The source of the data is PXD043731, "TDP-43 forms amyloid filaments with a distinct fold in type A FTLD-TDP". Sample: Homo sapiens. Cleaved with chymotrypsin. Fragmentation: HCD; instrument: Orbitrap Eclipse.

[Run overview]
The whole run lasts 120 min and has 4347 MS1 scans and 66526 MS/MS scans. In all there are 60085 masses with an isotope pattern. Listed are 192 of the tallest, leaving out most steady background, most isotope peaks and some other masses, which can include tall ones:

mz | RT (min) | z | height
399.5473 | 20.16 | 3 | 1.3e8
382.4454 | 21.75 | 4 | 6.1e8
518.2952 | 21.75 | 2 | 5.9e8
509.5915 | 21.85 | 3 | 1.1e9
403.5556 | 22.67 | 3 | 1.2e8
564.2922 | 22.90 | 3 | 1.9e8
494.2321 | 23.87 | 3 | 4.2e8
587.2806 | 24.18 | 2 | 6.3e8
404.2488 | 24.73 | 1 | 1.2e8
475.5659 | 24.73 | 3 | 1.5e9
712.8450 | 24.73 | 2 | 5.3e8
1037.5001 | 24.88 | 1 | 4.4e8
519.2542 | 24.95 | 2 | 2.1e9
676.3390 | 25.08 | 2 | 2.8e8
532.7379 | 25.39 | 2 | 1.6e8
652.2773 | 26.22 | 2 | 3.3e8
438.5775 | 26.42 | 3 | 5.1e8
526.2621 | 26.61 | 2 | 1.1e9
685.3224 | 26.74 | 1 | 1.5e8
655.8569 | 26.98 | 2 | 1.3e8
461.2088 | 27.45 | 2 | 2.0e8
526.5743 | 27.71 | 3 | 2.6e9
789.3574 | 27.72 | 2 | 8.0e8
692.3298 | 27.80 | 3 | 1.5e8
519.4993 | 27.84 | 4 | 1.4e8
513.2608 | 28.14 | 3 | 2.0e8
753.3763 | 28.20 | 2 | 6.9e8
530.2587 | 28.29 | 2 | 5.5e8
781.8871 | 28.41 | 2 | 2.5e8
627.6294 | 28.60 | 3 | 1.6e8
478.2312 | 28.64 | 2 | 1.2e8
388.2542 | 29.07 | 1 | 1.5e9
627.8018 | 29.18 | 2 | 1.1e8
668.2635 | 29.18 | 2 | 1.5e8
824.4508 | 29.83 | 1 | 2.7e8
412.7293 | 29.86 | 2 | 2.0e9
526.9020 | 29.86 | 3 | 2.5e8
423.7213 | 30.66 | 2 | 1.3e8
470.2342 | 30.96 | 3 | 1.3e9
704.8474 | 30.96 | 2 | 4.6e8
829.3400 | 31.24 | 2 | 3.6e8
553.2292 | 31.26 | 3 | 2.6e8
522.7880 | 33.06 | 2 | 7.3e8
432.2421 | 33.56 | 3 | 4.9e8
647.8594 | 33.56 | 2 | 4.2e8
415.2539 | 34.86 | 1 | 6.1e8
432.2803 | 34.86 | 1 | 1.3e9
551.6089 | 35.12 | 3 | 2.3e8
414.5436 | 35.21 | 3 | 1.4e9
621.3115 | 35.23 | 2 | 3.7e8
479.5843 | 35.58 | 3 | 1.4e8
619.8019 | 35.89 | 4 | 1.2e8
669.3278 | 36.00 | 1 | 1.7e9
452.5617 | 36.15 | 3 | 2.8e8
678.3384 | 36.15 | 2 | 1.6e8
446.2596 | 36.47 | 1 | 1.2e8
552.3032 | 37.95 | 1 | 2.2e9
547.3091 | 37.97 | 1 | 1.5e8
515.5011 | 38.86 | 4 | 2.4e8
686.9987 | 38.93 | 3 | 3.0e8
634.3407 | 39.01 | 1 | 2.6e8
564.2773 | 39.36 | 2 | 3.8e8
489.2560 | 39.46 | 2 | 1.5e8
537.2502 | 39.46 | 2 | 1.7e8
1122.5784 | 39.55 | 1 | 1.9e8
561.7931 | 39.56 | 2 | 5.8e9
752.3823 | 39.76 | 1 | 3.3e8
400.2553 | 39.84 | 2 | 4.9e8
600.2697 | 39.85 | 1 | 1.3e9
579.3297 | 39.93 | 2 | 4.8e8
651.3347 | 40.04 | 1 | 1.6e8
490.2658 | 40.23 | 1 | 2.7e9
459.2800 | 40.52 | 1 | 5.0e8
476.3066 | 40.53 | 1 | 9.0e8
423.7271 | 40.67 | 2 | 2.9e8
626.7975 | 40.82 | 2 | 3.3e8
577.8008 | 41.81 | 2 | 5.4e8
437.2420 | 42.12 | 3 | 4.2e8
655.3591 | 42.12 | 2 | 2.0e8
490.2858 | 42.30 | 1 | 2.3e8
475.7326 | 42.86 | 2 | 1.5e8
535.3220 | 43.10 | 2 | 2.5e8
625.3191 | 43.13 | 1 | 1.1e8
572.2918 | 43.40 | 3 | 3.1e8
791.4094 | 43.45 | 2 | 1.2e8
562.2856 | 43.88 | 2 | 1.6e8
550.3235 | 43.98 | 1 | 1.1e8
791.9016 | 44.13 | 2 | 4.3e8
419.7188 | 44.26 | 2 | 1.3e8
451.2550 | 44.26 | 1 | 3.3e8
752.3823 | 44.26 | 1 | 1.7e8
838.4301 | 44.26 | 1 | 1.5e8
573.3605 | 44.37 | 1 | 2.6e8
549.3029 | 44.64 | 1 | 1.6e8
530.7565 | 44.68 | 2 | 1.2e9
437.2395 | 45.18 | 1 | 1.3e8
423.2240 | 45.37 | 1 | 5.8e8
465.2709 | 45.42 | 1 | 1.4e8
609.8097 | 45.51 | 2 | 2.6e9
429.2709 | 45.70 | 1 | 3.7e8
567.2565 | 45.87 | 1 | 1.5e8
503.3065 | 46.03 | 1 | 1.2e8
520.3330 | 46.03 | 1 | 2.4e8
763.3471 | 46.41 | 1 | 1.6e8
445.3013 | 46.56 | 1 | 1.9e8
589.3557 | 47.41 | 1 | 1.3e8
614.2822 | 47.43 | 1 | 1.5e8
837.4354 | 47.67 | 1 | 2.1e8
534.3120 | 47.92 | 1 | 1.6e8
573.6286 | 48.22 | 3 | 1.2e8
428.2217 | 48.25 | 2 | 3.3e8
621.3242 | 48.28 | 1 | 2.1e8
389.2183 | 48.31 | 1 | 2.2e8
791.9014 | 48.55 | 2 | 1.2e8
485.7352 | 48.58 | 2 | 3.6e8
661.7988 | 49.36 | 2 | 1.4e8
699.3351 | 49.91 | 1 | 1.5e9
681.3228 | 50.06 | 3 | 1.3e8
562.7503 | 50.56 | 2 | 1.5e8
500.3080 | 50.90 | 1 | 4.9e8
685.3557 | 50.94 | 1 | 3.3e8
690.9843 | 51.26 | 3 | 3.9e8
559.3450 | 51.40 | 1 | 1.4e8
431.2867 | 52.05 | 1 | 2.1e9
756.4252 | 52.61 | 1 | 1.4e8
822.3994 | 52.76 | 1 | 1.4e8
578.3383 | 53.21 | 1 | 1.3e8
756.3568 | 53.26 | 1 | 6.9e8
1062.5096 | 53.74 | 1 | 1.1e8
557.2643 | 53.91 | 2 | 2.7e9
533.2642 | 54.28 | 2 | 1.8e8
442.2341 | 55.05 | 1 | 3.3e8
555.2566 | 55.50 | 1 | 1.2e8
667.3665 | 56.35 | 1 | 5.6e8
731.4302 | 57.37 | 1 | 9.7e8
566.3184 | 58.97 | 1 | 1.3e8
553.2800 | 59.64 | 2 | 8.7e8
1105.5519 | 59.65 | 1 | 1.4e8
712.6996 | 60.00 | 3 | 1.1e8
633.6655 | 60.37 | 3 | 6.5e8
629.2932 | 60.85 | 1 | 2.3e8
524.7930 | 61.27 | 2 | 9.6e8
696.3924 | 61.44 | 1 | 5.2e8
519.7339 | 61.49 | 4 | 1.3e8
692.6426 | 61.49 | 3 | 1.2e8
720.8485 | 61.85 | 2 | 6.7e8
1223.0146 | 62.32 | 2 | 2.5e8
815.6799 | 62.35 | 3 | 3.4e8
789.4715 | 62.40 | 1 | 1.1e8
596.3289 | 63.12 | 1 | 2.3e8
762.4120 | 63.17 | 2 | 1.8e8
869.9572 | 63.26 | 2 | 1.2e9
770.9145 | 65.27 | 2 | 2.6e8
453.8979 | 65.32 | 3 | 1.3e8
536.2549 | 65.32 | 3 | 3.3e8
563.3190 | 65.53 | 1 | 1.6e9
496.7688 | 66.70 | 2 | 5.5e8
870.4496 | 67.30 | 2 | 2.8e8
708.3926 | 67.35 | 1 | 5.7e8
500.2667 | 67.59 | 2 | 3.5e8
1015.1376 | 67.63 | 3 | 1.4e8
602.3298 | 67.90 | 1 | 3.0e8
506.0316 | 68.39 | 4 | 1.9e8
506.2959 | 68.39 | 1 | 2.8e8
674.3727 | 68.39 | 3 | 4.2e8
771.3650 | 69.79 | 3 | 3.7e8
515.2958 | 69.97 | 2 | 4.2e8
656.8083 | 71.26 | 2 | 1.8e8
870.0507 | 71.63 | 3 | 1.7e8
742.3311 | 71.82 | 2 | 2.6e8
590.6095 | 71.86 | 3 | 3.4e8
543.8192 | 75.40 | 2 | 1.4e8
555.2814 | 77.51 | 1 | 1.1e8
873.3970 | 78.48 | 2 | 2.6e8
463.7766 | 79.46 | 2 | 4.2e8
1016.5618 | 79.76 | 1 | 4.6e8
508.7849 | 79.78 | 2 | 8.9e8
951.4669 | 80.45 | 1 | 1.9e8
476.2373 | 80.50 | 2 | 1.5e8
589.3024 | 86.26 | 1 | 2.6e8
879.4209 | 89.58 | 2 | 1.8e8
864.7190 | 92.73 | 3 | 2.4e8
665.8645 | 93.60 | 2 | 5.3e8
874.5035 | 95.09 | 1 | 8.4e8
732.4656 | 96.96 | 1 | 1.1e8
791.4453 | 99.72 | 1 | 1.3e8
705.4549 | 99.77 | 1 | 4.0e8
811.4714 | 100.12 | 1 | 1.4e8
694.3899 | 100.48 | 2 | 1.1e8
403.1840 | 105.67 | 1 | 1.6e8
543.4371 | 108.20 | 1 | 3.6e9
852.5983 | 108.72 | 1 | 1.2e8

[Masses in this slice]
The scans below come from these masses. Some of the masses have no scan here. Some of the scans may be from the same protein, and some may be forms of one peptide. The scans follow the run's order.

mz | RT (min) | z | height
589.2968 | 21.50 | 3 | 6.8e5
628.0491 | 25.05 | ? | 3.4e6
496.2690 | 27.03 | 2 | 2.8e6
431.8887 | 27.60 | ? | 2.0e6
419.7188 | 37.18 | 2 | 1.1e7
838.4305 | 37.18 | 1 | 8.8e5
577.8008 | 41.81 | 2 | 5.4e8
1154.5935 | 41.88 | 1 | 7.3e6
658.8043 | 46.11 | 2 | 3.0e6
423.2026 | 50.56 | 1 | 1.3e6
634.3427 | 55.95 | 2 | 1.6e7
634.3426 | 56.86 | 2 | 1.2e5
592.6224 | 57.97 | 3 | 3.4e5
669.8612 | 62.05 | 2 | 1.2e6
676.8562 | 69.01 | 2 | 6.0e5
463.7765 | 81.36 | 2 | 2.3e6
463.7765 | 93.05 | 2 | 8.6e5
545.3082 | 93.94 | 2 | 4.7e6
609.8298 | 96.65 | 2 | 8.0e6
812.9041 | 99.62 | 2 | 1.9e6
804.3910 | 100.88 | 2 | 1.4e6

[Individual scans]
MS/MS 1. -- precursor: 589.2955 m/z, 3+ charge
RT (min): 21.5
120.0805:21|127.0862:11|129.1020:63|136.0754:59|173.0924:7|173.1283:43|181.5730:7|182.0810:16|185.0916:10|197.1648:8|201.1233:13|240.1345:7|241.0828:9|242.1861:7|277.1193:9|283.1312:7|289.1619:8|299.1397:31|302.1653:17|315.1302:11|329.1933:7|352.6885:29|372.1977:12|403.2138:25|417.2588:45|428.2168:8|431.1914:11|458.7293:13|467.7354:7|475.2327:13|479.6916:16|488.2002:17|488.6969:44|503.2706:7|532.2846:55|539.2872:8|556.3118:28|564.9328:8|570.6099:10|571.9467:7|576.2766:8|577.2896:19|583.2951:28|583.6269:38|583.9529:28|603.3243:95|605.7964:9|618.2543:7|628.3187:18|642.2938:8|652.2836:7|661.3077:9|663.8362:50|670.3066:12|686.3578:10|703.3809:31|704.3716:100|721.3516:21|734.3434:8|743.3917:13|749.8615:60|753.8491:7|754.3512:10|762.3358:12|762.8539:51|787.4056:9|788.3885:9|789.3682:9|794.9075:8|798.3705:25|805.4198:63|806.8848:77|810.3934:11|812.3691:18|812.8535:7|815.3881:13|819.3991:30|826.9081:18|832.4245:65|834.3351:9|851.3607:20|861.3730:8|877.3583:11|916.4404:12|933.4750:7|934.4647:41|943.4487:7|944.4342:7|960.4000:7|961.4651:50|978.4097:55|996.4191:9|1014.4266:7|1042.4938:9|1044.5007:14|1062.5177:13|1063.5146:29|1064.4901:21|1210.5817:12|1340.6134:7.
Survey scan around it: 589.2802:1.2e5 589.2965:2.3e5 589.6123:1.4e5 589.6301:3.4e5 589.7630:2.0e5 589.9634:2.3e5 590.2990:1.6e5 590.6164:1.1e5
Top hit: KLGQEFEETTADNRK
Estimated confidence: confident, 99%
Competing matches: none in contention
From: Myelin P2 protein (PMP2, P02689)
Interpreted peaks: 120.0805 = Imm-F | 129.1020 = y1-H2O | 173.0924 = internal-TA | 242.1861 = b2 | 277.1193 = internal-EF | 302.1653 = y5^2 | 315.1302 = internal-GQE | 352.6885 = y6^2 | 403.2138 = y7^2 | 417.2588 = y3 | 428.2168 = internal-LGQE | 458.7293 = y8-H2O^2 | 467.7354 = y8^2 | 532.2846 = y4 | 539.2872 = b5-NH3 | 556.3118 = b5 | 583.2951 = precursor-H2O^3 | 583.6269 = precursor-NH3^3 | 603.3243 = y5 | 605.7964 = y10^2 | 661.3077 = y11-H2O^2 | 670.3066 = y11^2 | 686.3578 = b6-NH3 | 703.3809 = b6 | 704.3716 = y6 | 734.3434 = y12^2 | 753.8491 = y13-H2O^2 | 754.3512 = y13-H2O^2 isotope | 762.8539 = y13^2 | 787.4056 = y7-H2O | 788.3885 = y7-NH3 | 805.4198 = y7 | 810.3934 = b14^2 | 819.3991 = y14^2 | 832.4245 = b7 | 933.4750 = a8 | 934.4647 = y8 | 943.4487 = b8-H2O | 944.4342 = b8-NH3 | 961.4651 = b8 | 1044.5007 = b9-H2O | 1062.5177 = b9 | 1063.5146 = y9 | 1210.5817 = y10

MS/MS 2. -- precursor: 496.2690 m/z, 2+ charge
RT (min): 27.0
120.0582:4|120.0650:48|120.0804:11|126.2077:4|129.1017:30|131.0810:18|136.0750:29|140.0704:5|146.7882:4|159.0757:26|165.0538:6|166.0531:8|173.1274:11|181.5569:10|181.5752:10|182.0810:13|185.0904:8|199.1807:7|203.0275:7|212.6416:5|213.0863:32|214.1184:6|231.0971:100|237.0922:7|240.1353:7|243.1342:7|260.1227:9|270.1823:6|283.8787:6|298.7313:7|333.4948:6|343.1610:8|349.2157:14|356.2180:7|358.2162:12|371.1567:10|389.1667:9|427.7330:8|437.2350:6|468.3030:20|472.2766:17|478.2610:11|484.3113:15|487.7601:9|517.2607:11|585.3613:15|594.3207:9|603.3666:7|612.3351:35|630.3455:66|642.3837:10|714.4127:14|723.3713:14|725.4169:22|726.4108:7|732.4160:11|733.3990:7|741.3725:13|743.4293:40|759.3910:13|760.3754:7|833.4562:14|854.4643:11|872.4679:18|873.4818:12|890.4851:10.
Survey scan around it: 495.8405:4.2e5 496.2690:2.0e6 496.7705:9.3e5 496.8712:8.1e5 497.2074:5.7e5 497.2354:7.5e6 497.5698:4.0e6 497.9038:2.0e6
Top hit: TGTEKLIET
Estimated confidence: confident, 99%
Competing matches: none in contention
From: Myelin proteolipid protein (PLP1, P60201)
Interpreted peaks: 120.0650 = y1 | 131.0810 = a2 | 159.0757 = b2 | 231.0971 = y2-H2O | 243.1342 = internal-IE | 260.1227 = b3 | 356.2180 = internal-LIE | 371.1567 = b4-H2O | 389.1667 = b4 | 427.7330 = b8-H2O^2 | 437.2350 = y8-NH3^2 | 472.2766 = internal-TEKL | 484.3113 = internal-EKLI | 487.7601 = precursor-NH3^2 | 517.2607 = b5 | 585.3613 = y5-H2O | 603.3666 = y5 | 612.3351 = b6-H2O | 630.3455 = b6 | 714.4127 = y6-H2O | 725.4169 = b7-H2O | 726.4108 = b7-NH3 | 732.4160 = y6 | 743.4293 = b7 | 833.4562 = y7 | 854.4643 = b8-H2O | 872.4679 = b8 | 890.4851 = y8

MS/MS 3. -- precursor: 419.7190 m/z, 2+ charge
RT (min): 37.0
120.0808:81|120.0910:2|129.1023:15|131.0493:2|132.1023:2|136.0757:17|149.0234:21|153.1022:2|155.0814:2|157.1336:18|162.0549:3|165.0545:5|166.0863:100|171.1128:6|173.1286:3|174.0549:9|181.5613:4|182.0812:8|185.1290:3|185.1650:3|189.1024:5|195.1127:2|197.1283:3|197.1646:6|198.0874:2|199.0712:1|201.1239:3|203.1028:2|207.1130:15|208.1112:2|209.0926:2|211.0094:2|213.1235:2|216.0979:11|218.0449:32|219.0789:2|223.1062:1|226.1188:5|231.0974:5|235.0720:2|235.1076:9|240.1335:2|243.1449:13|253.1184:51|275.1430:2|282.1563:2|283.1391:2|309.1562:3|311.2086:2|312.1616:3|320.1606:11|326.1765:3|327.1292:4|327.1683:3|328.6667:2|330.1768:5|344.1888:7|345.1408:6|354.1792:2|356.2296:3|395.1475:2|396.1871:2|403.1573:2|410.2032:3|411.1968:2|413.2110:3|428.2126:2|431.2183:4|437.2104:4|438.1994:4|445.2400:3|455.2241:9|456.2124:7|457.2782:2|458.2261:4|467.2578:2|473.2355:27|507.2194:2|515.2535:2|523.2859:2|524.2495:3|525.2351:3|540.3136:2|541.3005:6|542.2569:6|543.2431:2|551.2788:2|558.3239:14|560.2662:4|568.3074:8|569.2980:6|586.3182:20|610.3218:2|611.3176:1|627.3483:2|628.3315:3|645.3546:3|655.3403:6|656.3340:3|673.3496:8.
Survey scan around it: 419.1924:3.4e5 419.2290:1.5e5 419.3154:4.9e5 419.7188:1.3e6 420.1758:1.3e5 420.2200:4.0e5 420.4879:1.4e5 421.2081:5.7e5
Top hit: KNTEISF
Estimated confidence: confident, 98%
Competing matches: none in contention
From: Myelin P2 protein (PMP2, P02689) (or a close relative)
Interpreted peaks: 120.0808 = Imm-F | 166.0863 = y1 | 173.1286 = internal-IS-CO | 198.0874 = internal-NT-H2O | 201.1239 = internal-IS | 203.1028 = internal-TE-CO | 216.0979 = internal-NT | 226.1188 = b2-NH3 | 231.0974 = internal-TE | 235.1076 = y2-H2O | 243.1449 = b2 | 253.1184 = y2 | 327.1292 = internal-NTE-H2O | 327.1683 = b3-NH3 | 328.6667 = b6-NH3^2 | 344.1888 = b3 | 345.1408 = internal-NTE | 445.2400 = a4 | 455.2241 = b4-H2O | 456.2124 = b4-NH3 | 458.2261 = internal-NTEI | 473.2355 = b4 | 558.3239 = a5 | 568.3074 = b5-H2O | 569.2980 = b5-NH3 | 586.3182 = b5 | 645.3546 = a6 | 655.3403 = b6-H2O | 673.3496 = b6

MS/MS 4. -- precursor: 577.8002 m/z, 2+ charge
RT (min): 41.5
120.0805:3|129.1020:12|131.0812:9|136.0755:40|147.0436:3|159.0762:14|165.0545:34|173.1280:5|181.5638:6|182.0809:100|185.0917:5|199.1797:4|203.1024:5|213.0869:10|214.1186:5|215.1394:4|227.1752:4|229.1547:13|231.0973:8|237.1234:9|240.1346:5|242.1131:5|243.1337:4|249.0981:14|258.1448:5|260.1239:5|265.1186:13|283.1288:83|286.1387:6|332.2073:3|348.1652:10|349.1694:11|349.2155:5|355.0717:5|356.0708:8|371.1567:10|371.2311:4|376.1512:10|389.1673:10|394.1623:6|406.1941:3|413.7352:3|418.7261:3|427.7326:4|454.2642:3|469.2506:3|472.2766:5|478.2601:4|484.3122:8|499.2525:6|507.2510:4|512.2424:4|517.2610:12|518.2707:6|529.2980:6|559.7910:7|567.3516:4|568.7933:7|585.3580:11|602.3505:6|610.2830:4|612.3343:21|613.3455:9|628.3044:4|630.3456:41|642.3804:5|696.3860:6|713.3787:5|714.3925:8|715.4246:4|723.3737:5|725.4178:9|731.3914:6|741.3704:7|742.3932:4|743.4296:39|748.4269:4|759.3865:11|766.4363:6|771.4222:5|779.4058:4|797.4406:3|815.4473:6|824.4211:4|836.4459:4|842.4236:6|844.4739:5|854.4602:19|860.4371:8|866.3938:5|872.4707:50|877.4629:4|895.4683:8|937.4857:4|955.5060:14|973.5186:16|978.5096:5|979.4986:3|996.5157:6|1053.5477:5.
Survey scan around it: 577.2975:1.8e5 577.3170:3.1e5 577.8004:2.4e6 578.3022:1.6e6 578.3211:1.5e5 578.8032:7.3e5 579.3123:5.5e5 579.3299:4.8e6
Against scan 2, the neutral mass is about 163.06 Da heavier. Recurring here: scan 2's b2, b3, b4, b5, b6, b7 and b8. Shifted by that mass: scan 2's y1 to 283.1288 (y2 here), y5 to 766.4363 (y6 here), y6 to 895.4683 (y7 here), y7 to 996.5157 (y8 here), y8 to 1053.5477 (y9 here).
Top hit: TGTEKLIETY
Estimated confidence: confident, 99%
Competing matches: none in contention
From: Myelin proteolipid protein (PLP1, P60201)
Interpreted peaks: 131.0812 = a2 | 136.0755 = Imm-Y | 159.0762 = b2 | 182.0809 = y1 | 199.1797 = internal-LI-CO | 203.1024 = internal-TE-CO | 213.0869 = internal-TE-H2O | 215.1394 = internal-IE-CO | 227.1752 = internal-LI | 231.0973 = internal-TE | 240.1346 = internal-EK-H2O | 242.1131 = b3-H2O | 243.1337 = internal-IE | 258.1448 = internal-EK | 260.1239 = b3 | 265.1186 = y2-H2O | 283.1288 = y2 | 371.1567 = b4-H2O | 371.2311 = internal-EKL | 389.1673 = b4 | 394.1623 = y3-H2O | 427.7326 = b8-H2O^2 | 472.2766 = internal-TEKL | 478.2601 = b9-H2O^2 | 484.3122 = internal-EKLI | 499.2525 = b5-H2O | 517.2610 = b5 | 518.2707 = y9-H2O^2 | 568.7933 = precursor-H2O^2 | 602.3505 = a6 | 612.3343 = b6-H2O | 630.3456 = b6 | 725.4178 = b7-H2O | 743.4296 = b7 | 748.4269 = y6-H2O | 766.4363 = y6 | 844.4739 = a8 | 854.4602 = b8-H2O | 872.4707 = b8 | 877.4629 = y7-H2O | 895.4683 = y7 | 955.5060 = b9-H2O | 973.5186 = b9 | 978.5096 = y8-H2O | 979.4986 = y8-NH3 | 996.5157 = y8 | 1053.5477 = y9

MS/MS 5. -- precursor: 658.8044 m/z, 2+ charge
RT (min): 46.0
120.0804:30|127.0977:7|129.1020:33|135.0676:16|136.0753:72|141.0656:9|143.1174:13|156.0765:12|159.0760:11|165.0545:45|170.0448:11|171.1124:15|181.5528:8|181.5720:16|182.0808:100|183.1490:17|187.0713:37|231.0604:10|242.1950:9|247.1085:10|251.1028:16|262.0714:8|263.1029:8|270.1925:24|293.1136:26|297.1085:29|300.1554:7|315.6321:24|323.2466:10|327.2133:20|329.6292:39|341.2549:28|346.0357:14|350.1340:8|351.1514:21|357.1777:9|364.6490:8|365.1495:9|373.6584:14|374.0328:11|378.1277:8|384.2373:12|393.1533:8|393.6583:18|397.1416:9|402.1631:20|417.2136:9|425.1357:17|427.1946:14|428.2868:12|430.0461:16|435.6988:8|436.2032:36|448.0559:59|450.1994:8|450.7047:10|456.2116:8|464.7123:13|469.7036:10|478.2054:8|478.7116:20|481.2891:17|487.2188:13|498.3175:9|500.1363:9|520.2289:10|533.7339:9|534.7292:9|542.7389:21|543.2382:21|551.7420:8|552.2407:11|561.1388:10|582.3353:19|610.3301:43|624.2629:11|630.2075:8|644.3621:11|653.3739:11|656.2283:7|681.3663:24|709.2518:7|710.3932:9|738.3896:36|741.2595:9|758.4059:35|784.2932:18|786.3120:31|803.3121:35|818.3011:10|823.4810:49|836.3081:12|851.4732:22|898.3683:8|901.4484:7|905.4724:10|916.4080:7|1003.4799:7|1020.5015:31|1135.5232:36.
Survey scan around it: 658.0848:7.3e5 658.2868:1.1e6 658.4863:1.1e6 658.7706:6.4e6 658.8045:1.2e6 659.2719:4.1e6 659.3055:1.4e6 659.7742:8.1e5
Top hit: KLVSSENFDDY
Estimated confidence: confident, 99%
Competing matches: none in contention
From: Myelin P2 protein (PMP2, P02689) (or a close relative)
Interpreted peaks: 120.0804 = Imm-F | 136.0753 = Imm-Y | 182.0808 = y1 | 297.1085 = y2 | 323.2466 = b3-H2O | 341.2549 = b3 | 378.1277 = internal-FDD | 428.2868 = b4 | 644.3621 = b6 | 758.4059 = b7 | 905.4724 = b8 | 1003.4799 = b9-NH3 | 1020.5015 = b9 | 1135.5232 = b10

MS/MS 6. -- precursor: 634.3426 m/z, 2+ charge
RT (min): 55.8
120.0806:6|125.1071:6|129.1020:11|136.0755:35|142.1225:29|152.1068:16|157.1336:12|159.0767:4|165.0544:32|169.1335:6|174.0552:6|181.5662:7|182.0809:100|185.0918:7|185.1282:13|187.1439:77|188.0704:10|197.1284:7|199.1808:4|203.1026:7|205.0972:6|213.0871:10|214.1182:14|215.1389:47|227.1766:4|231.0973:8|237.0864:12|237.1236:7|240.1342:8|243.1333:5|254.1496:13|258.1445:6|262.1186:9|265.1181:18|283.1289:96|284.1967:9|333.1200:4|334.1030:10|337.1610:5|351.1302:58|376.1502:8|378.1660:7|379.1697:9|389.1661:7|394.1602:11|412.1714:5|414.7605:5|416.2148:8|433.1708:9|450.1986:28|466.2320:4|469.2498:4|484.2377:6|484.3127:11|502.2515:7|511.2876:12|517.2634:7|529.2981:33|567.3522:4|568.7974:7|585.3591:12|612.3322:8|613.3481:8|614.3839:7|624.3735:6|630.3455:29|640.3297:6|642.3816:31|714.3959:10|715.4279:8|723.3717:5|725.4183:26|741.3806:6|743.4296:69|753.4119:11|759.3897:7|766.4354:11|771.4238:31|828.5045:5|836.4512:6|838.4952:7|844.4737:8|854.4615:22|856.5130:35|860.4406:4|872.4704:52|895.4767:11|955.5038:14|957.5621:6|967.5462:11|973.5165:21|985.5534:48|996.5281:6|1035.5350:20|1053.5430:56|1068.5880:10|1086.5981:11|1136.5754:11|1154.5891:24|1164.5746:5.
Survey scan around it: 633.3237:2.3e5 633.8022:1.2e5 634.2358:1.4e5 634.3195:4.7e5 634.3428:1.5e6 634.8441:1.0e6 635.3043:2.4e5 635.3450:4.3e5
Relative to scan 4, the neutral mass is about 113.08 Da heavier. Recurring here: scan 4's y1, y2, y6, y7, y8 and y9. Moved by the same mass: that scan's b4 to 502.2515 (b5 here), b5 to 630.3455 (b6 here), b6 to 743.4296 (b7 here), b7 to 856.5130 (b8 here), b8 to 985.5534 (b9 here).
Top hit: LTGTEKLIETY
Estimated confidence: confident, 99%
Competing matches: none in contention
From: Myelin proteolipid protein (PLP1, P60201)
Interpreted peaks: 136.0755 = Imm-Y | 159.0767 = internal-TG | 182.0809 = y1 | 187.1439 = a2 | 197.1284 = b2-H2O | 199.1808 = internal-LI-CO | 203.1026 = internal-TE-CO | 213.0871 = internal-TE-H2O | 215.1389 = b2 | 227.1766 = internal-LI | 231.0973 = internal-TE | 240.1342 = internal-EK-H2O | 243.1333 = internal-IE | 254.1496 = b3-H2O | 258.1445 = internal-EK | 265.1181 = y2-H2O | 283.1289 = y2 | 389.1661 = internal-TGTE | 394.1602 = y3-H2O | 412.1714 = y3 | 416.2148 = internal-GTEK | 484.2377 = b5-H2O | 484.3127 = internal-EKLI | 502.2515 = b5 | 568.7974 = y10-H2O^2 | 612.3322 = b6-H2O | 630.3455 = b6 | 725.4183 = b7-H2O | 743.4296 = b7 | 766.4354 = y6 | 838.4952 = b8-H2O | 856.5130 = b8 | 895.4767 = y7 | 957.5621 = a9 | 967.5462 = b9-H2O | 985.5534 = b9 | 996.5281 = y8 | 1035.5350 = y9-H2O | 1053.5430 = y9 | 1068.5880 = b10-H2O | 1086.5981 = b10 | 1136.5754 = y10-H2O | 1154.5891 = y10

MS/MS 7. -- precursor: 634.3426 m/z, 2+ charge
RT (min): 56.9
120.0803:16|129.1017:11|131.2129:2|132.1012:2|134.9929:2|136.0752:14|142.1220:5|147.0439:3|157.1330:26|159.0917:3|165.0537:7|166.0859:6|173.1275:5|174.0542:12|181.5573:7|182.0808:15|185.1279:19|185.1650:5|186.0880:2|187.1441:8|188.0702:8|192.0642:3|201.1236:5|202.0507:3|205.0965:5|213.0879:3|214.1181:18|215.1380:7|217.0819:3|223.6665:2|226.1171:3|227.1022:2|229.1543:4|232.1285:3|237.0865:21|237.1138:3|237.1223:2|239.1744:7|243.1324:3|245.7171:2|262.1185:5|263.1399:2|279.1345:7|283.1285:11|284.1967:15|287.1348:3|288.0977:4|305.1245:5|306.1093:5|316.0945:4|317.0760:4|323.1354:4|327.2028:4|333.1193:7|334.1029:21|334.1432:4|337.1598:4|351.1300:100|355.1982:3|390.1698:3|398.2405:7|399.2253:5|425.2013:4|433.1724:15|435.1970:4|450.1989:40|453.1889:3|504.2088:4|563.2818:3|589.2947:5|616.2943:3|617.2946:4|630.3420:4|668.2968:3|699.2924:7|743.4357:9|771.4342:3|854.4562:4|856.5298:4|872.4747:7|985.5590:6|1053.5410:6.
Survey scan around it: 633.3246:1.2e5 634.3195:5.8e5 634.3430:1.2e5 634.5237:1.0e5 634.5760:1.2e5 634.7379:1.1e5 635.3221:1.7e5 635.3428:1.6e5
Same precursor as scan 6. The peaks in common include that scan's b2, b6, b7, b8, b9, y1, y2 and y9.
Top hit: LTGTEKLIETY
Estimated confidence: probable, 85%
Competing matches: anything else (unlikely, 15%)
From: Myelin proteolipid protein (PLP1, P60201)
Interpreted peaks: 136.0752 = Imm-Y | 182.0808 = y1 | 187.1441 = a2 | 215.1380 = b2 | 283.1285 = y2 | 355.1982 = b4-H2O | 630.3420 = b6 | 743.4357 = b7 | 856.5298 = b8 | 985.5590 = b9 | 1053.5410 = y9

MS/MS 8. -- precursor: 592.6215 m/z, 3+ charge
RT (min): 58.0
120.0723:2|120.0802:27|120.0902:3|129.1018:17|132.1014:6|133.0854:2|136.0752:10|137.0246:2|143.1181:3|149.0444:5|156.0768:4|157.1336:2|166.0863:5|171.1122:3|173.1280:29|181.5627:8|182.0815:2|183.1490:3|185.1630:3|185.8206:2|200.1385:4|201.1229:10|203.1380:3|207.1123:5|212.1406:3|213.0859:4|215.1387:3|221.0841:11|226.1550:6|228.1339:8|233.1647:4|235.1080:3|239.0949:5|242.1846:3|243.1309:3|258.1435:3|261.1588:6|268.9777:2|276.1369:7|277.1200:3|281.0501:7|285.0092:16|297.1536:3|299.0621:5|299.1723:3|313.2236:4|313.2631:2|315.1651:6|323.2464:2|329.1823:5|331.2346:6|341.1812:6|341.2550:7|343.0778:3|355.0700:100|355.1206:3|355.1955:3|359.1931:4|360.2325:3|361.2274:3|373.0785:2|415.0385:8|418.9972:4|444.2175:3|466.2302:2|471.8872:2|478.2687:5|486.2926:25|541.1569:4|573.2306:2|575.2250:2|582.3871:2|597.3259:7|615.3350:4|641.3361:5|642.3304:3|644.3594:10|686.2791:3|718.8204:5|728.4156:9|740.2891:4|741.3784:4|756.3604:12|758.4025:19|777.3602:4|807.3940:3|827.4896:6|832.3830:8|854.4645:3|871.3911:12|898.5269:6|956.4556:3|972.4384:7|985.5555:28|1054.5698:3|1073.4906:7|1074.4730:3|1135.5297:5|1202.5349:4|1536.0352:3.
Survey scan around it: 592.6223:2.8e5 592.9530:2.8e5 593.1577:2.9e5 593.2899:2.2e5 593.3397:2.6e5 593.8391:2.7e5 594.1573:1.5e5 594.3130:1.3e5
Against scan 5, this peptide measures about 459.25 Da heavier. The peaks in common include scan 5's b3, b6, b7 and b10. Moved by the same mass: scan 5's y1 to 641.3361 (y5 here), y2 to 756.3604 (y6 here).
Top hit: KLVSSENFDDYM(ox)KAL
Estimated confidence: confident, 99%
Competing matches: none in contention
From: Myelin P2 protein (PMP2, P02689)
Interpreted peaks: 120.0802 = Imm-F | 132.1014 = y1 | 136.0752 = Imm-Y | 203.1380 = y2 | 242.1846 = b2 | 313.2236 = y3-H2O | 313.2631 = a3 | 323.2464 = b3-H2O | 331.2346 = y3 | 341.2550 = b3 | 478.2687 = y4 | 541.1569 = internal-DDYM(ox) | 641.3361 = y5 | 644.3594 = b6 | 741.3784 = b7-NH3 | 756.3604 = y6 | 758.4025 = b7 | 871.3911 = y7 | 1135.5297 = b10

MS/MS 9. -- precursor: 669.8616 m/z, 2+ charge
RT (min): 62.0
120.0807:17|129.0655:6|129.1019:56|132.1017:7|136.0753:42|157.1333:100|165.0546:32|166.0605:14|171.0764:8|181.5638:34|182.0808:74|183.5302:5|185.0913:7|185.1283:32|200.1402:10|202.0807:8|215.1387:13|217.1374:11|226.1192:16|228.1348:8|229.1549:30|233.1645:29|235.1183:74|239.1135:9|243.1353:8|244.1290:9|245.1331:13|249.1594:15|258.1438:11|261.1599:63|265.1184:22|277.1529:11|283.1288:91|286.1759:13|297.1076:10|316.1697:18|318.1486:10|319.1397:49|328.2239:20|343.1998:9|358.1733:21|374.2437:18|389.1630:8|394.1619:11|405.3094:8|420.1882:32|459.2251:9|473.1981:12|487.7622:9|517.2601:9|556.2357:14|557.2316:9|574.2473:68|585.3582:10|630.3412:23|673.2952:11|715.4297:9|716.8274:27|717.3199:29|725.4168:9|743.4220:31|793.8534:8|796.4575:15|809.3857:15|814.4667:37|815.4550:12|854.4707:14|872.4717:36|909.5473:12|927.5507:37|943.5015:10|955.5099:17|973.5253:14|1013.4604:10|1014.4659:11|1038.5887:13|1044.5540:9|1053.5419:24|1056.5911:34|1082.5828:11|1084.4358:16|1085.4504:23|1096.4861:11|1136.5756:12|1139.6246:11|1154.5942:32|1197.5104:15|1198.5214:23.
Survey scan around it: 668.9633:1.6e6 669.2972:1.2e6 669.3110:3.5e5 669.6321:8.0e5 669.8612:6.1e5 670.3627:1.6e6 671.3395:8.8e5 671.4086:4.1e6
Against scan 6, this peptide measures about 71.04 Da heavier. Shared peaks include scan 6's y1, y2, y9 and y10. Moved by the same mass: that scan's b2 to 286.1759 (b3 here), b7 to 814.4667 (b8 here), b8 to 927.5507 (b9 here), b9 to 1056.5911 (b10 here).
Top hit: ALTGTEKLIETY
Estimated confidence: confident, 99%
Competing matches: none in contention
From: Myelin proteolipid protein (PLP1, P60201)
Interpreted peaks: 136.0753 = Imm-Y | 157.1333 = a2 | 182.0808 = y1 | 185.1283 = b2 | 265.1184 = y2-H2O | 283.1288 = y2 | 286.1759 = b3 | 343.1998 = b4 | 394.1619 = y3-H2O | 796.4575 = b8-H2O | 814.4667 = b8 | 909.5473 = b9-H2O | 927.5507 = b9 | 1038.5887 = b10-H2O | 1053.5419 = y9 | 1056.5911 = b10 | 1136.5756 = y10-H2O | 1139.6246 = b11-H2O | 1154.5942 = y10

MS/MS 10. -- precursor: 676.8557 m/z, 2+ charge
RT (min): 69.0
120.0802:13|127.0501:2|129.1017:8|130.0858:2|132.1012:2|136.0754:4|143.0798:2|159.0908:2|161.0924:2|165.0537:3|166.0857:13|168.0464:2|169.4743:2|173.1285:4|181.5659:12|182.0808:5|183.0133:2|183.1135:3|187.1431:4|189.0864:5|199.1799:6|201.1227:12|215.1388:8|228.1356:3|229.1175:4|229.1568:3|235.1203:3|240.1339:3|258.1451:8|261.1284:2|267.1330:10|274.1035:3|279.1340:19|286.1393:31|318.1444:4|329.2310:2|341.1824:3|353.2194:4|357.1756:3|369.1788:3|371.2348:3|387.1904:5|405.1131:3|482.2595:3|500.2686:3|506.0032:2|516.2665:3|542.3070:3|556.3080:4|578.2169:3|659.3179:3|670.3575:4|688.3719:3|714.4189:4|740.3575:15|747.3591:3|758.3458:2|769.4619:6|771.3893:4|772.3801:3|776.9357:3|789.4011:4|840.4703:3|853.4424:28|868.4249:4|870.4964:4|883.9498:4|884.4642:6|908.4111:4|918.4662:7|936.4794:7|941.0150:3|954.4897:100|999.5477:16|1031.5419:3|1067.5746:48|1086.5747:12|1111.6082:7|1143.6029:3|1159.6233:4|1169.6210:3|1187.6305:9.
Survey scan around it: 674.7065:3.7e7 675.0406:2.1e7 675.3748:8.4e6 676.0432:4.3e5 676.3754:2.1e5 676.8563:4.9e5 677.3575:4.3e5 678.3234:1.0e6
Top hit: GDIITIRTESTF
Estimated confidence: confident, 99%
Competing matches: none in contention
From: Myelin P2 protein (PMP2, P02689)
Interpreted peaks: 120.0802 = Imm-F | 161.0924 = internal-ST-CO | 166.0857 = y1 | 187.1431 = internal-IT-CO | 189.0864 = internal-ST | 201.1227 = internal-DI-CO | 215.1388 = internal-IT | 229.1175 = internal-DI | 258.1451 = a3 | 267.1330 = y2 | 286.1393 = b3 | 482.2595 = b5-H2O | 500.2686 = b5 | 740.3575 = y6 | 769.4619 = b7 | 853.4424 = y7 | 870.4964 = b8 | 936.4794 = y8-H2O | 954.4897 = y8 | 999.5477 = b9 | 1067.5746 = y9 | 1086.5747 = b10 | 1169.6210 = b11-H2O | 1187.6305 = b11

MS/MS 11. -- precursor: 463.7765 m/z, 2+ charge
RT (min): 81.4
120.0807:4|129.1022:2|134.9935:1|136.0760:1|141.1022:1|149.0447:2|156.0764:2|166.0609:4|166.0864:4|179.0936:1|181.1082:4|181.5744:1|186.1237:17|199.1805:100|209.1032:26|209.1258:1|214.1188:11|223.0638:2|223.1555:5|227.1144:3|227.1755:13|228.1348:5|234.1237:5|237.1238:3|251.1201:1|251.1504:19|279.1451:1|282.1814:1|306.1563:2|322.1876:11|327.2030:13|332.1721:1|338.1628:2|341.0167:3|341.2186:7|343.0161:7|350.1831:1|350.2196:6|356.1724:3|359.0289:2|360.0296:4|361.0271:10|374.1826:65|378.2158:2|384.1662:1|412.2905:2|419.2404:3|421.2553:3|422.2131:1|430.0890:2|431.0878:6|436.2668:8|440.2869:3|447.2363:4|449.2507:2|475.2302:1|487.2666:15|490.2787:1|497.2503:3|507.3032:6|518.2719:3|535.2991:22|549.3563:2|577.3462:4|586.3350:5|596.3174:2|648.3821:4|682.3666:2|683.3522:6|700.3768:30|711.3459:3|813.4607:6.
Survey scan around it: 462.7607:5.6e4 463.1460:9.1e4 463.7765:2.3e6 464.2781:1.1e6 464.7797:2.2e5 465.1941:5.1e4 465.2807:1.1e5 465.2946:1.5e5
Top hit: LINVIHAF
Estimated confidence: confident, 99%
Competing matches: none in contention
From: Myelin proteolipid protein (PLP1, P60201)
Interpreted peaks: 120.0807 = Imm-F | 166.0864 = y1 | 181.1082 = internal-HA-CO | 186.1237 = internal-NV-CO | 199.1805 = a2 | 209.1032 = internal-HA | 214.1188 = internal-NV | 223.1555 = internal-IH-CO | 227.1755 = b2 | 228.1348 = internal-IN | 237.1238 = y2 | 251.1504 = internal-IH | 322.1876 = internal-IHA | 327.2030 = internal-INV | 341.2186 = b3 | 350.2196 = internal-VIH | 356.1724 = y3-H2O | 374.1826 = y3 | 412.2905 = a4 | 421.2553 = internal-VIHA | 440.2869 = b4 | 487.2666 = y4 | 586.3350 = y5 | 683.3522 = y6-NH3 | 700.3768 = y6 | 813.4607 = y7

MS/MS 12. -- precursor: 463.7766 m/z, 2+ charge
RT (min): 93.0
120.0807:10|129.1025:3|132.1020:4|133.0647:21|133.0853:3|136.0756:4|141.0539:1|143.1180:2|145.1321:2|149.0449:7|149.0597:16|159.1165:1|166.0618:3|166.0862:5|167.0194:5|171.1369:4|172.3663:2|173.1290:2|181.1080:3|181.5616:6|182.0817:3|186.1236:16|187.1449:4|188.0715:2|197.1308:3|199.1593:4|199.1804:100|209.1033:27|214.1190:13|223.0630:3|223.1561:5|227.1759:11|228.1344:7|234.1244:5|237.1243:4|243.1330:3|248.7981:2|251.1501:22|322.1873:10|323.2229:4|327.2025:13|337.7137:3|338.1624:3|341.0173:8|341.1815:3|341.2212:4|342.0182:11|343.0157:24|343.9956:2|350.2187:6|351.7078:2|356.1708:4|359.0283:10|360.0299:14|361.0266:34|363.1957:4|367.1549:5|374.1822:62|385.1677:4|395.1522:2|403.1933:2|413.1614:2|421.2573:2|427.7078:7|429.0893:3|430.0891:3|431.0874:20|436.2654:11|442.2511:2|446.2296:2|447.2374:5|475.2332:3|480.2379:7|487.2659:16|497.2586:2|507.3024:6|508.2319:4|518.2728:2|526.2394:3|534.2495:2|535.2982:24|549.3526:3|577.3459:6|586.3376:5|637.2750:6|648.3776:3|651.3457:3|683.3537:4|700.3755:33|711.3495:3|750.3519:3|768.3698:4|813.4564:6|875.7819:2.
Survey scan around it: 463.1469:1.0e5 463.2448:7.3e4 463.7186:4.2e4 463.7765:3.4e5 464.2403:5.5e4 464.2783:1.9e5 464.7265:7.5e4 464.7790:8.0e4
The same precursor as scan 11, but 12 min later. The peaks in common include scan 11's b3, y1, y2, y3, y4, y5, y6 and y7.
Top hit: LINVIHAF
Estimated confidence: confident, 98%
Competing matches: none in contention
From: Myelin proteolipid protein (PLP1, P60201)
Interpreted peaks: 120.0807 = Imm-F | 166.0862 = y1 | 199.1804 = a2 | 227.1759 = b2 | 237.1243 = y2 | 322.1873 = internal-IHA | 327.2025 = internal-INV | 341.2212 = b3 | 350.2187 = internal-VIH | 356.1708 = y3-H2O | 374.1822 = y3 | 421.2573 = internal-VIHA | 487.2659 = y4 | 586.3376 = y5 | 683.3537 = y6-NH3 | 700.3755 = y6 | 813.4564 = y7

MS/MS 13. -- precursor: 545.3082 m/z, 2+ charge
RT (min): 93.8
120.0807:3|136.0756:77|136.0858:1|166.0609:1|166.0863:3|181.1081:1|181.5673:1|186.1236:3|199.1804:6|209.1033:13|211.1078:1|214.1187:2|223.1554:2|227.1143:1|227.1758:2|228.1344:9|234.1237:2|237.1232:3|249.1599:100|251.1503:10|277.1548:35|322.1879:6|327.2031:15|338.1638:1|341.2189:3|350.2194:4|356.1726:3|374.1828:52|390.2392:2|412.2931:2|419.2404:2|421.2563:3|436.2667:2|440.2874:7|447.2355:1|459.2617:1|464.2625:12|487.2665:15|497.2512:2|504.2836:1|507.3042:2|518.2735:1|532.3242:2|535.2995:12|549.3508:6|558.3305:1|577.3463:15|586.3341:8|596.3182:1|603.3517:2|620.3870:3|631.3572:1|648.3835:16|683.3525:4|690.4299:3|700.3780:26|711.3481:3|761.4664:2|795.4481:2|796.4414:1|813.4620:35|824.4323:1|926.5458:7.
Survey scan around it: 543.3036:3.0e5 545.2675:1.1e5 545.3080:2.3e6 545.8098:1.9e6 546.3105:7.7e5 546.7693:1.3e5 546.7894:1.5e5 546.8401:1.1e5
Compared with scan 12, this peptide measures about 163.06 Da heavier. Shared peaks include that scan's y1, y2, y3, y4, y5, y6 and y7. Moved by the same mass: scan 12's b2 to 390.2392 (b3 here), b3 to 504.2836 (b4 here).
Top hit: YLINVIHAF
Estimated confidence: confident, 99%
Competing matches: none in contention
From: Myelin proteolipid protein (PLP1, P60201)
Interpreted peaks: 120.0807 = Imm-F | 136.0756 = Imm-Y | 166.0863 = y1 | 181.1081 = internal-HA-CO | 186.1236 = internal-NV-CO | 199.1804 = internal-LI-CO | 209.1033 = internal-HA | 214.1187 = internal-NV | 223.1554 = internal-IH-CO | 227.1758 = internal-LI | 228.1344 = internal-IN | 237.1232 = y2 | 249.1599 = a2 | 251.1503 = internal-IH | 277.1548 = b2 | 322.1879 = internal-IHA | 327.2031 = internal-INV | 341.2189 = internal-LIN | 350.2194 = internal-VIH | 356.1726 = y3-H2O | 374.1828 = y3 | 390.2392 = b3 | 421.2563 = internal-VIHA | 440.2874 = internal-LINV | 464.2625 = internal-NVIH | 487.2665 = y4 | 504.2836 = b4 | 586.3341 = y5 | 603.3517 = b5 | 683.3525 = y6-NH3 | 700.3780 = y6 | 796.4414 = y7-NH3 | 813.4620 = y7 | 926.5458 = y8

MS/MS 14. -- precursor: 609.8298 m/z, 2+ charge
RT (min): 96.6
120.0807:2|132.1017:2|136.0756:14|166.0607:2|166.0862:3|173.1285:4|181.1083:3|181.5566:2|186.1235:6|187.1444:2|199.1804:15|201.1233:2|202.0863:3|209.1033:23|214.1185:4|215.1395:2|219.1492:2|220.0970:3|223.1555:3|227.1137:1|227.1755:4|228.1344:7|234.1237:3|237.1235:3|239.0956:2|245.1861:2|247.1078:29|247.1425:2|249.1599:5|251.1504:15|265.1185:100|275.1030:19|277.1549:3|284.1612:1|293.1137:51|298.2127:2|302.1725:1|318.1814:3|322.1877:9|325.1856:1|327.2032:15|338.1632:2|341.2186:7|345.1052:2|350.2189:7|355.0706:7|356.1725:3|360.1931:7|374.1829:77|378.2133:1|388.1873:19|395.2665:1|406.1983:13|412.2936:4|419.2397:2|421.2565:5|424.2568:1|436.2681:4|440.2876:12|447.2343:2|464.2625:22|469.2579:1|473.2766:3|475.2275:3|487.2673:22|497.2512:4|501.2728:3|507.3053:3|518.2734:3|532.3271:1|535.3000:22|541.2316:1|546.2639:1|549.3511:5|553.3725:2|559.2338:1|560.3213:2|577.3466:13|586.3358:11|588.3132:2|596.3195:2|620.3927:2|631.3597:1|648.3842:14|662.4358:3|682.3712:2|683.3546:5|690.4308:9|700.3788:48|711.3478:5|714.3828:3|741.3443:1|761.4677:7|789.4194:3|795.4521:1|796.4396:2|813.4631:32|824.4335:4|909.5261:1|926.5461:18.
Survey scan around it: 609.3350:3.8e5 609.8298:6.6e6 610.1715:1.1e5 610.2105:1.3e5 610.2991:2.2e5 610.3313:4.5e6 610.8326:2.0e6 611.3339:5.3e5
Relative to scan 13, the neutral mass is about 129.04 Da heavier. Recurring here: scan 13's y1, y2, y3, y4, y5, y6, y7 and y8. Shifted by that mass: scan 13's b2 to 406.1983 (b3 here).
Top hit: EYLINVIHAF
Estimated confidence: confident, 99%
Competing matches: none in contention
From: Myelin proteolipid protein (PLP1, P60201)
Interpreted peaks: 120.0807 = Imm-F | 136.0756 = Imm-Y | 166.0862 = y1 | 181.1083 = internal-HA-CO | 186.1235 = internal-NV-CO | 199.1804 = internal-LI-CO | 209.1033 = internal-HA | 214.1185 = internal-NV | 223.1555 = internal-IH-CO | 227.1755 = internal-LI | 228.1344 = internal-IN | 237.1235 = y2 | 249.1599 = internal-YL-CO | 251.1504 = internal-IH | 265.1185 = a2 | 275.1030 = b2-H2O | 277.1549 = internal-YL | 293.1137 = b2 | 322.1877 = internal-IHA | 327.2032 = internal-INV | 341.2186 = internal-LIN | 350.2189 = internal-VIH | 356.1725 = y3-H2O | 374.1829 = y3 | 388.1873 = b3-H2O | 406.1983 = b3 | 421.2565 = internal-VIHA | 440.2876 = internal-LINV | 464.2625 = internal-NVIH | 469.2579 = y4-H2O | 487.2673 = y4 | 501.2728 = b4-H2O | 586.3358 = y5 | 683.3546 = y6-NH3 | 700.3788 = y6 | 714.3828 = b6-H2O | 796.4396 = y7-NH3 | 813.4631 = y7 | 909.5261 = y8-NH3 | 926.5461 = y8

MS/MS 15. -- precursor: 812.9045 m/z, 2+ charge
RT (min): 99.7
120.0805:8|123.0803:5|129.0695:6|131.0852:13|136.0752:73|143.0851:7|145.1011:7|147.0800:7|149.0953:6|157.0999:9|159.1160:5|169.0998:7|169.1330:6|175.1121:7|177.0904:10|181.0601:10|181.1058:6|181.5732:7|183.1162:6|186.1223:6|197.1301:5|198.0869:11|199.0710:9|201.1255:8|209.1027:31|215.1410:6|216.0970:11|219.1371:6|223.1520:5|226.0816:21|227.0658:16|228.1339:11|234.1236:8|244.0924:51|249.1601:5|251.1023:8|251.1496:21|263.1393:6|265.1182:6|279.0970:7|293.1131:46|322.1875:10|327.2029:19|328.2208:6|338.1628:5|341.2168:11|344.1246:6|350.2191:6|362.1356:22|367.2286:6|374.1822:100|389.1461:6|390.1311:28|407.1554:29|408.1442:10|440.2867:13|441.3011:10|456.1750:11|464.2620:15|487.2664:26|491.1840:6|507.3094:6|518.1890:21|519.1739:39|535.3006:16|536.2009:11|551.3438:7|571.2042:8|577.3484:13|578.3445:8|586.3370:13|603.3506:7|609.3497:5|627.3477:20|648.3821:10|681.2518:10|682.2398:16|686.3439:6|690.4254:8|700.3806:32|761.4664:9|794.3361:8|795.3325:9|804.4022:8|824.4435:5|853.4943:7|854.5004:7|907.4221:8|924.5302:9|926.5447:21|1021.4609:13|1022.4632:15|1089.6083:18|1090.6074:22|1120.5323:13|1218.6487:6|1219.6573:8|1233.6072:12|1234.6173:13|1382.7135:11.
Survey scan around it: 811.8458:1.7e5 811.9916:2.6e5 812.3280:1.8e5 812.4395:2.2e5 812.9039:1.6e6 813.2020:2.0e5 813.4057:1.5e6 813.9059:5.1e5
Relative to scan 14, this peptide measures about 406.15 Da heavier. Shared peaks include that scan's y3, y4, y5, y6 and y8.
Top hit: QDYEYLINVIHAF
Estimated confidence: confident, 99%
Competing matches: none in contention
From: Myelin proteolipid protein (PLP1, P60201)
Interpreted peaks: 120.0805 = Imm-F | 136.0752 = Imm-Y | 209.1027 = internal-HA | 216.0970 = a2 | 226.0816 = b2-H2O | 227.0658 = b2-NH3 | 228.1339 = internal-IN | 244.0924 = b2 | 251.1023 = internal-DY-CO | 251.1496 = internal-IH | 265.1182 = internal-YE-CO | 279.0970 = internal-DY | 293.1131 = internal-YE | 322.1875 = internal-IHA | 327.2029 = internal-INV | 341.2168 = internal-LIN | 350.2191 = internal-VIH | 374.1822 = y3 | 389.1461 = b3-H2O | 390.1311 = b3-NH3 | 407.1554 = b3 | 440.2867 = internal-LINV | 456.1750 = internal-YEY | 464.2620 = internal-NVIH | 487.2664 = y4 | 518.1890 = b4-H2O | 519.1739 = b4-NH3 | 536.2009 = b4 | 571.2042 = internal-DYEY | 586.3370 = y5 | 681.2518 = b5-H2O | 682.2398 = b5-NH3 | 700.3806 = y6 | 794.3361 = b6-H2O | 795.3325 = b6-H2O isotope | 907.4221 = b7-H2O | 926.5447 = y8 | 1021.4609 = b8-H2O | 1022.4632 = b8-H2O isotope | 1089.6083 = y9 | 1090.6074 = y9 isotope | 1120.5323 = b9-H2O | 1218.6487 = y10 | 1219.6573 = y10 isotope | 1233.6072 = b10-H2O | 1234.6173 = b10-H2O isotope

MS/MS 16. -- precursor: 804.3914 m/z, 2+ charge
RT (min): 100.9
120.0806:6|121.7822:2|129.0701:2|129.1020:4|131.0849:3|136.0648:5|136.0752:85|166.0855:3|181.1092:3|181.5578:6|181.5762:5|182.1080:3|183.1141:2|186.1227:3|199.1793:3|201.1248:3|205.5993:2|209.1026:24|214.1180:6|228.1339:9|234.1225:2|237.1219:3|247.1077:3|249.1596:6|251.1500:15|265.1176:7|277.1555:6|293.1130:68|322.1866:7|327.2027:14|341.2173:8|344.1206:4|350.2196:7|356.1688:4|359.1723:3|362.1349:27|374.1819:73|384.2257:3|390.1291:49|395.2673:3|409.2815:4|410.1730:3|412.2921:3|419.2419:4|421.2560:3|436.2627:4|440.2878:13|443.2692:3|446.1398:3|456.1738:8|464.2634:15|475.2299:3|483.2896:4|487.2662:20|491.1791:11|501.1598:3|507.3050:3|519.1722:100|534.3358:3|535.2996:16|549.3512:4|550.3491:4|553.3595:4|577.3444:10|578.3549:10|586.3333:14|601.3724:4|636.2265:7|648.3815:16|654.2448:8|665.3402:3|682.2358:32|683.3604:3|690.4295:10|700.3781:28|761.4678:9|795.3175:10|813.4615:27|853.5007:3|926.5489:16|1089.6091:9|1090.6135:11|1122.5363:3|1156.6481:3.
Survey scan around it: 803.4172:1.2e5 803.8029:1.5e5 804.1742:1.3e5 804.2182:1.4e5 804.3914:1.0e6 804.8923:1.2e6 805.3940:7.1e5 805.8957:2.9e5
Compared with scan 15, this peptide measures about 17.03 Da lighter. Shared peaks include that scan's y3, y4, y5, y6, y8 and y9. Shifted by that mass: scan 15's b3 to 390.1291, b4 to 519.1722.
Top hit: (pyro)-QDYEYLINVIHAF
Estimated confidence: confident, 99%
Competing matches: none in contention
From: Myelin proteolipid protein (PLP1, P60201)
Interpreted peaks: 120.0806 = Imm-F | 136.0752 = Imm-Y | 166.0855 = y1 | 181.1092 = internal-HA-CO | 186.1227 = internal-NV-CO | 209.1026 = internal-HA | 214.1180 = internal-NV | 228.1339 = internal-IN | 237.1219 = y2 | 249.1596 = internal-YL-CO | 251.1500 = internal-IH | 265.1176 = internal-YE-CO | 277.1555 = internal-YL | 293.1130 = internal-YE | 322.1866 = internal-IHA | 327.2027 = internal-INV | 341.2173 = internal-LIN | 350.2196 = internal-VIH | 356.1688 = y3-H2O | 362.1349 = a3 | 374.1819 = y3 | 390.1291 = b3 | 421.2560 = internal-VIHA | 440.2878 = internal-LINV | 456.1738 = internal-YEY | 464.2634 = internal-NVIH | 487.2662 = y4 | 491.1791 = a4 | 501.1598 = b4-H2O | 519.1722 = b4 | 586.3333 = y5 | 654.2448 = a5 | 682.2358 = b5 | 700.3781 = y6 | 795.3175 = b6 | 813.4615 = y7 | 926.5489 = y8 | 1089.6091 = y9 | 1090.6135 = y9 isotope

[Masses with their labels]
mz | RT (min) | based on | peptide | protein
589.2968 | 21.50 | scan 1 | KLGQEFEETTADNRK | PMP2
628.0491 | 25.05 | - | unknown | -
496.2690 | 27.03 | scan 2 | TGTEKLIET | PLP1
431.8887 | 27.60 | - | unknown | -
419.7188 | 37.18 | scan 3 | KNTEISF | PMP2 (or a close relative)
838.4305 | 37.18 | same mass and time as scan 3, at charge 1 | KNTEISF | PMP2 (or a close relative)
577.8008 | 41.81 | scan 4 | TGTEKLIETY | PLP1
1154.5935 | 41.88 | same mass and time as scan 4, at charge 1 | TGTEKLIETY | PLP1
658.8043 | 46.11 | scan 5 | KLVSSENFDDY | PMP2 (or a close relative)
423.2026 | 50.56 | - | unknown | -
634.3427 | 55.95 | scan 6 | LTGTEKLIETY | PLP1
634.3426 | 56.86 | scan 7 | LTGTEKLIETY | PLP1
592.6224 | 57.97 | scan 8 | KLVSSENFDDYM(ox)KAL | PMP2
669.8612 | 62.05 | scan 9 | ALTGTEKLIETY | PLP1
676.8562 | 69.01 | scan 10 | GDIITIRTESTF | PMP2
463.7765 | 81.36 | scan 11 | LINVIHAF | PLP1
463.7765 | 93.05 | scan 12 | LINVIHAF | PLP1
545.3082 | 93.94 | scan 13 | YLINVIHAF | PLP1
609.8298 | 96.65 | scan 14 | EYLINVIHAF | PLP1
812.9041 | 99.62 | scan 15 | QDYEYLINVIHAF | PLP1
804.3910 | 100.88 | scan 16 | (pyro)-QDYEYLINVIHAF | PLP1

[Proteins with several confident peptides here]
- Scans 1, 3, 5, 8 and 10: 5 peptides of Myelin P2 protein (PMP2, P02689). These scans cover residues 10-24 and 47-80 of its 132 residues. 2 of the peptides could also come from a close relative.
- Scans 2, 4, 6, 7, 9, 11, 12, 13, 14, 15 and 16: 8 peptides of Myelin proteolipid protein (PLP1, P60201). These scans cover residues 39-50 and 56-68 of its 277 residues.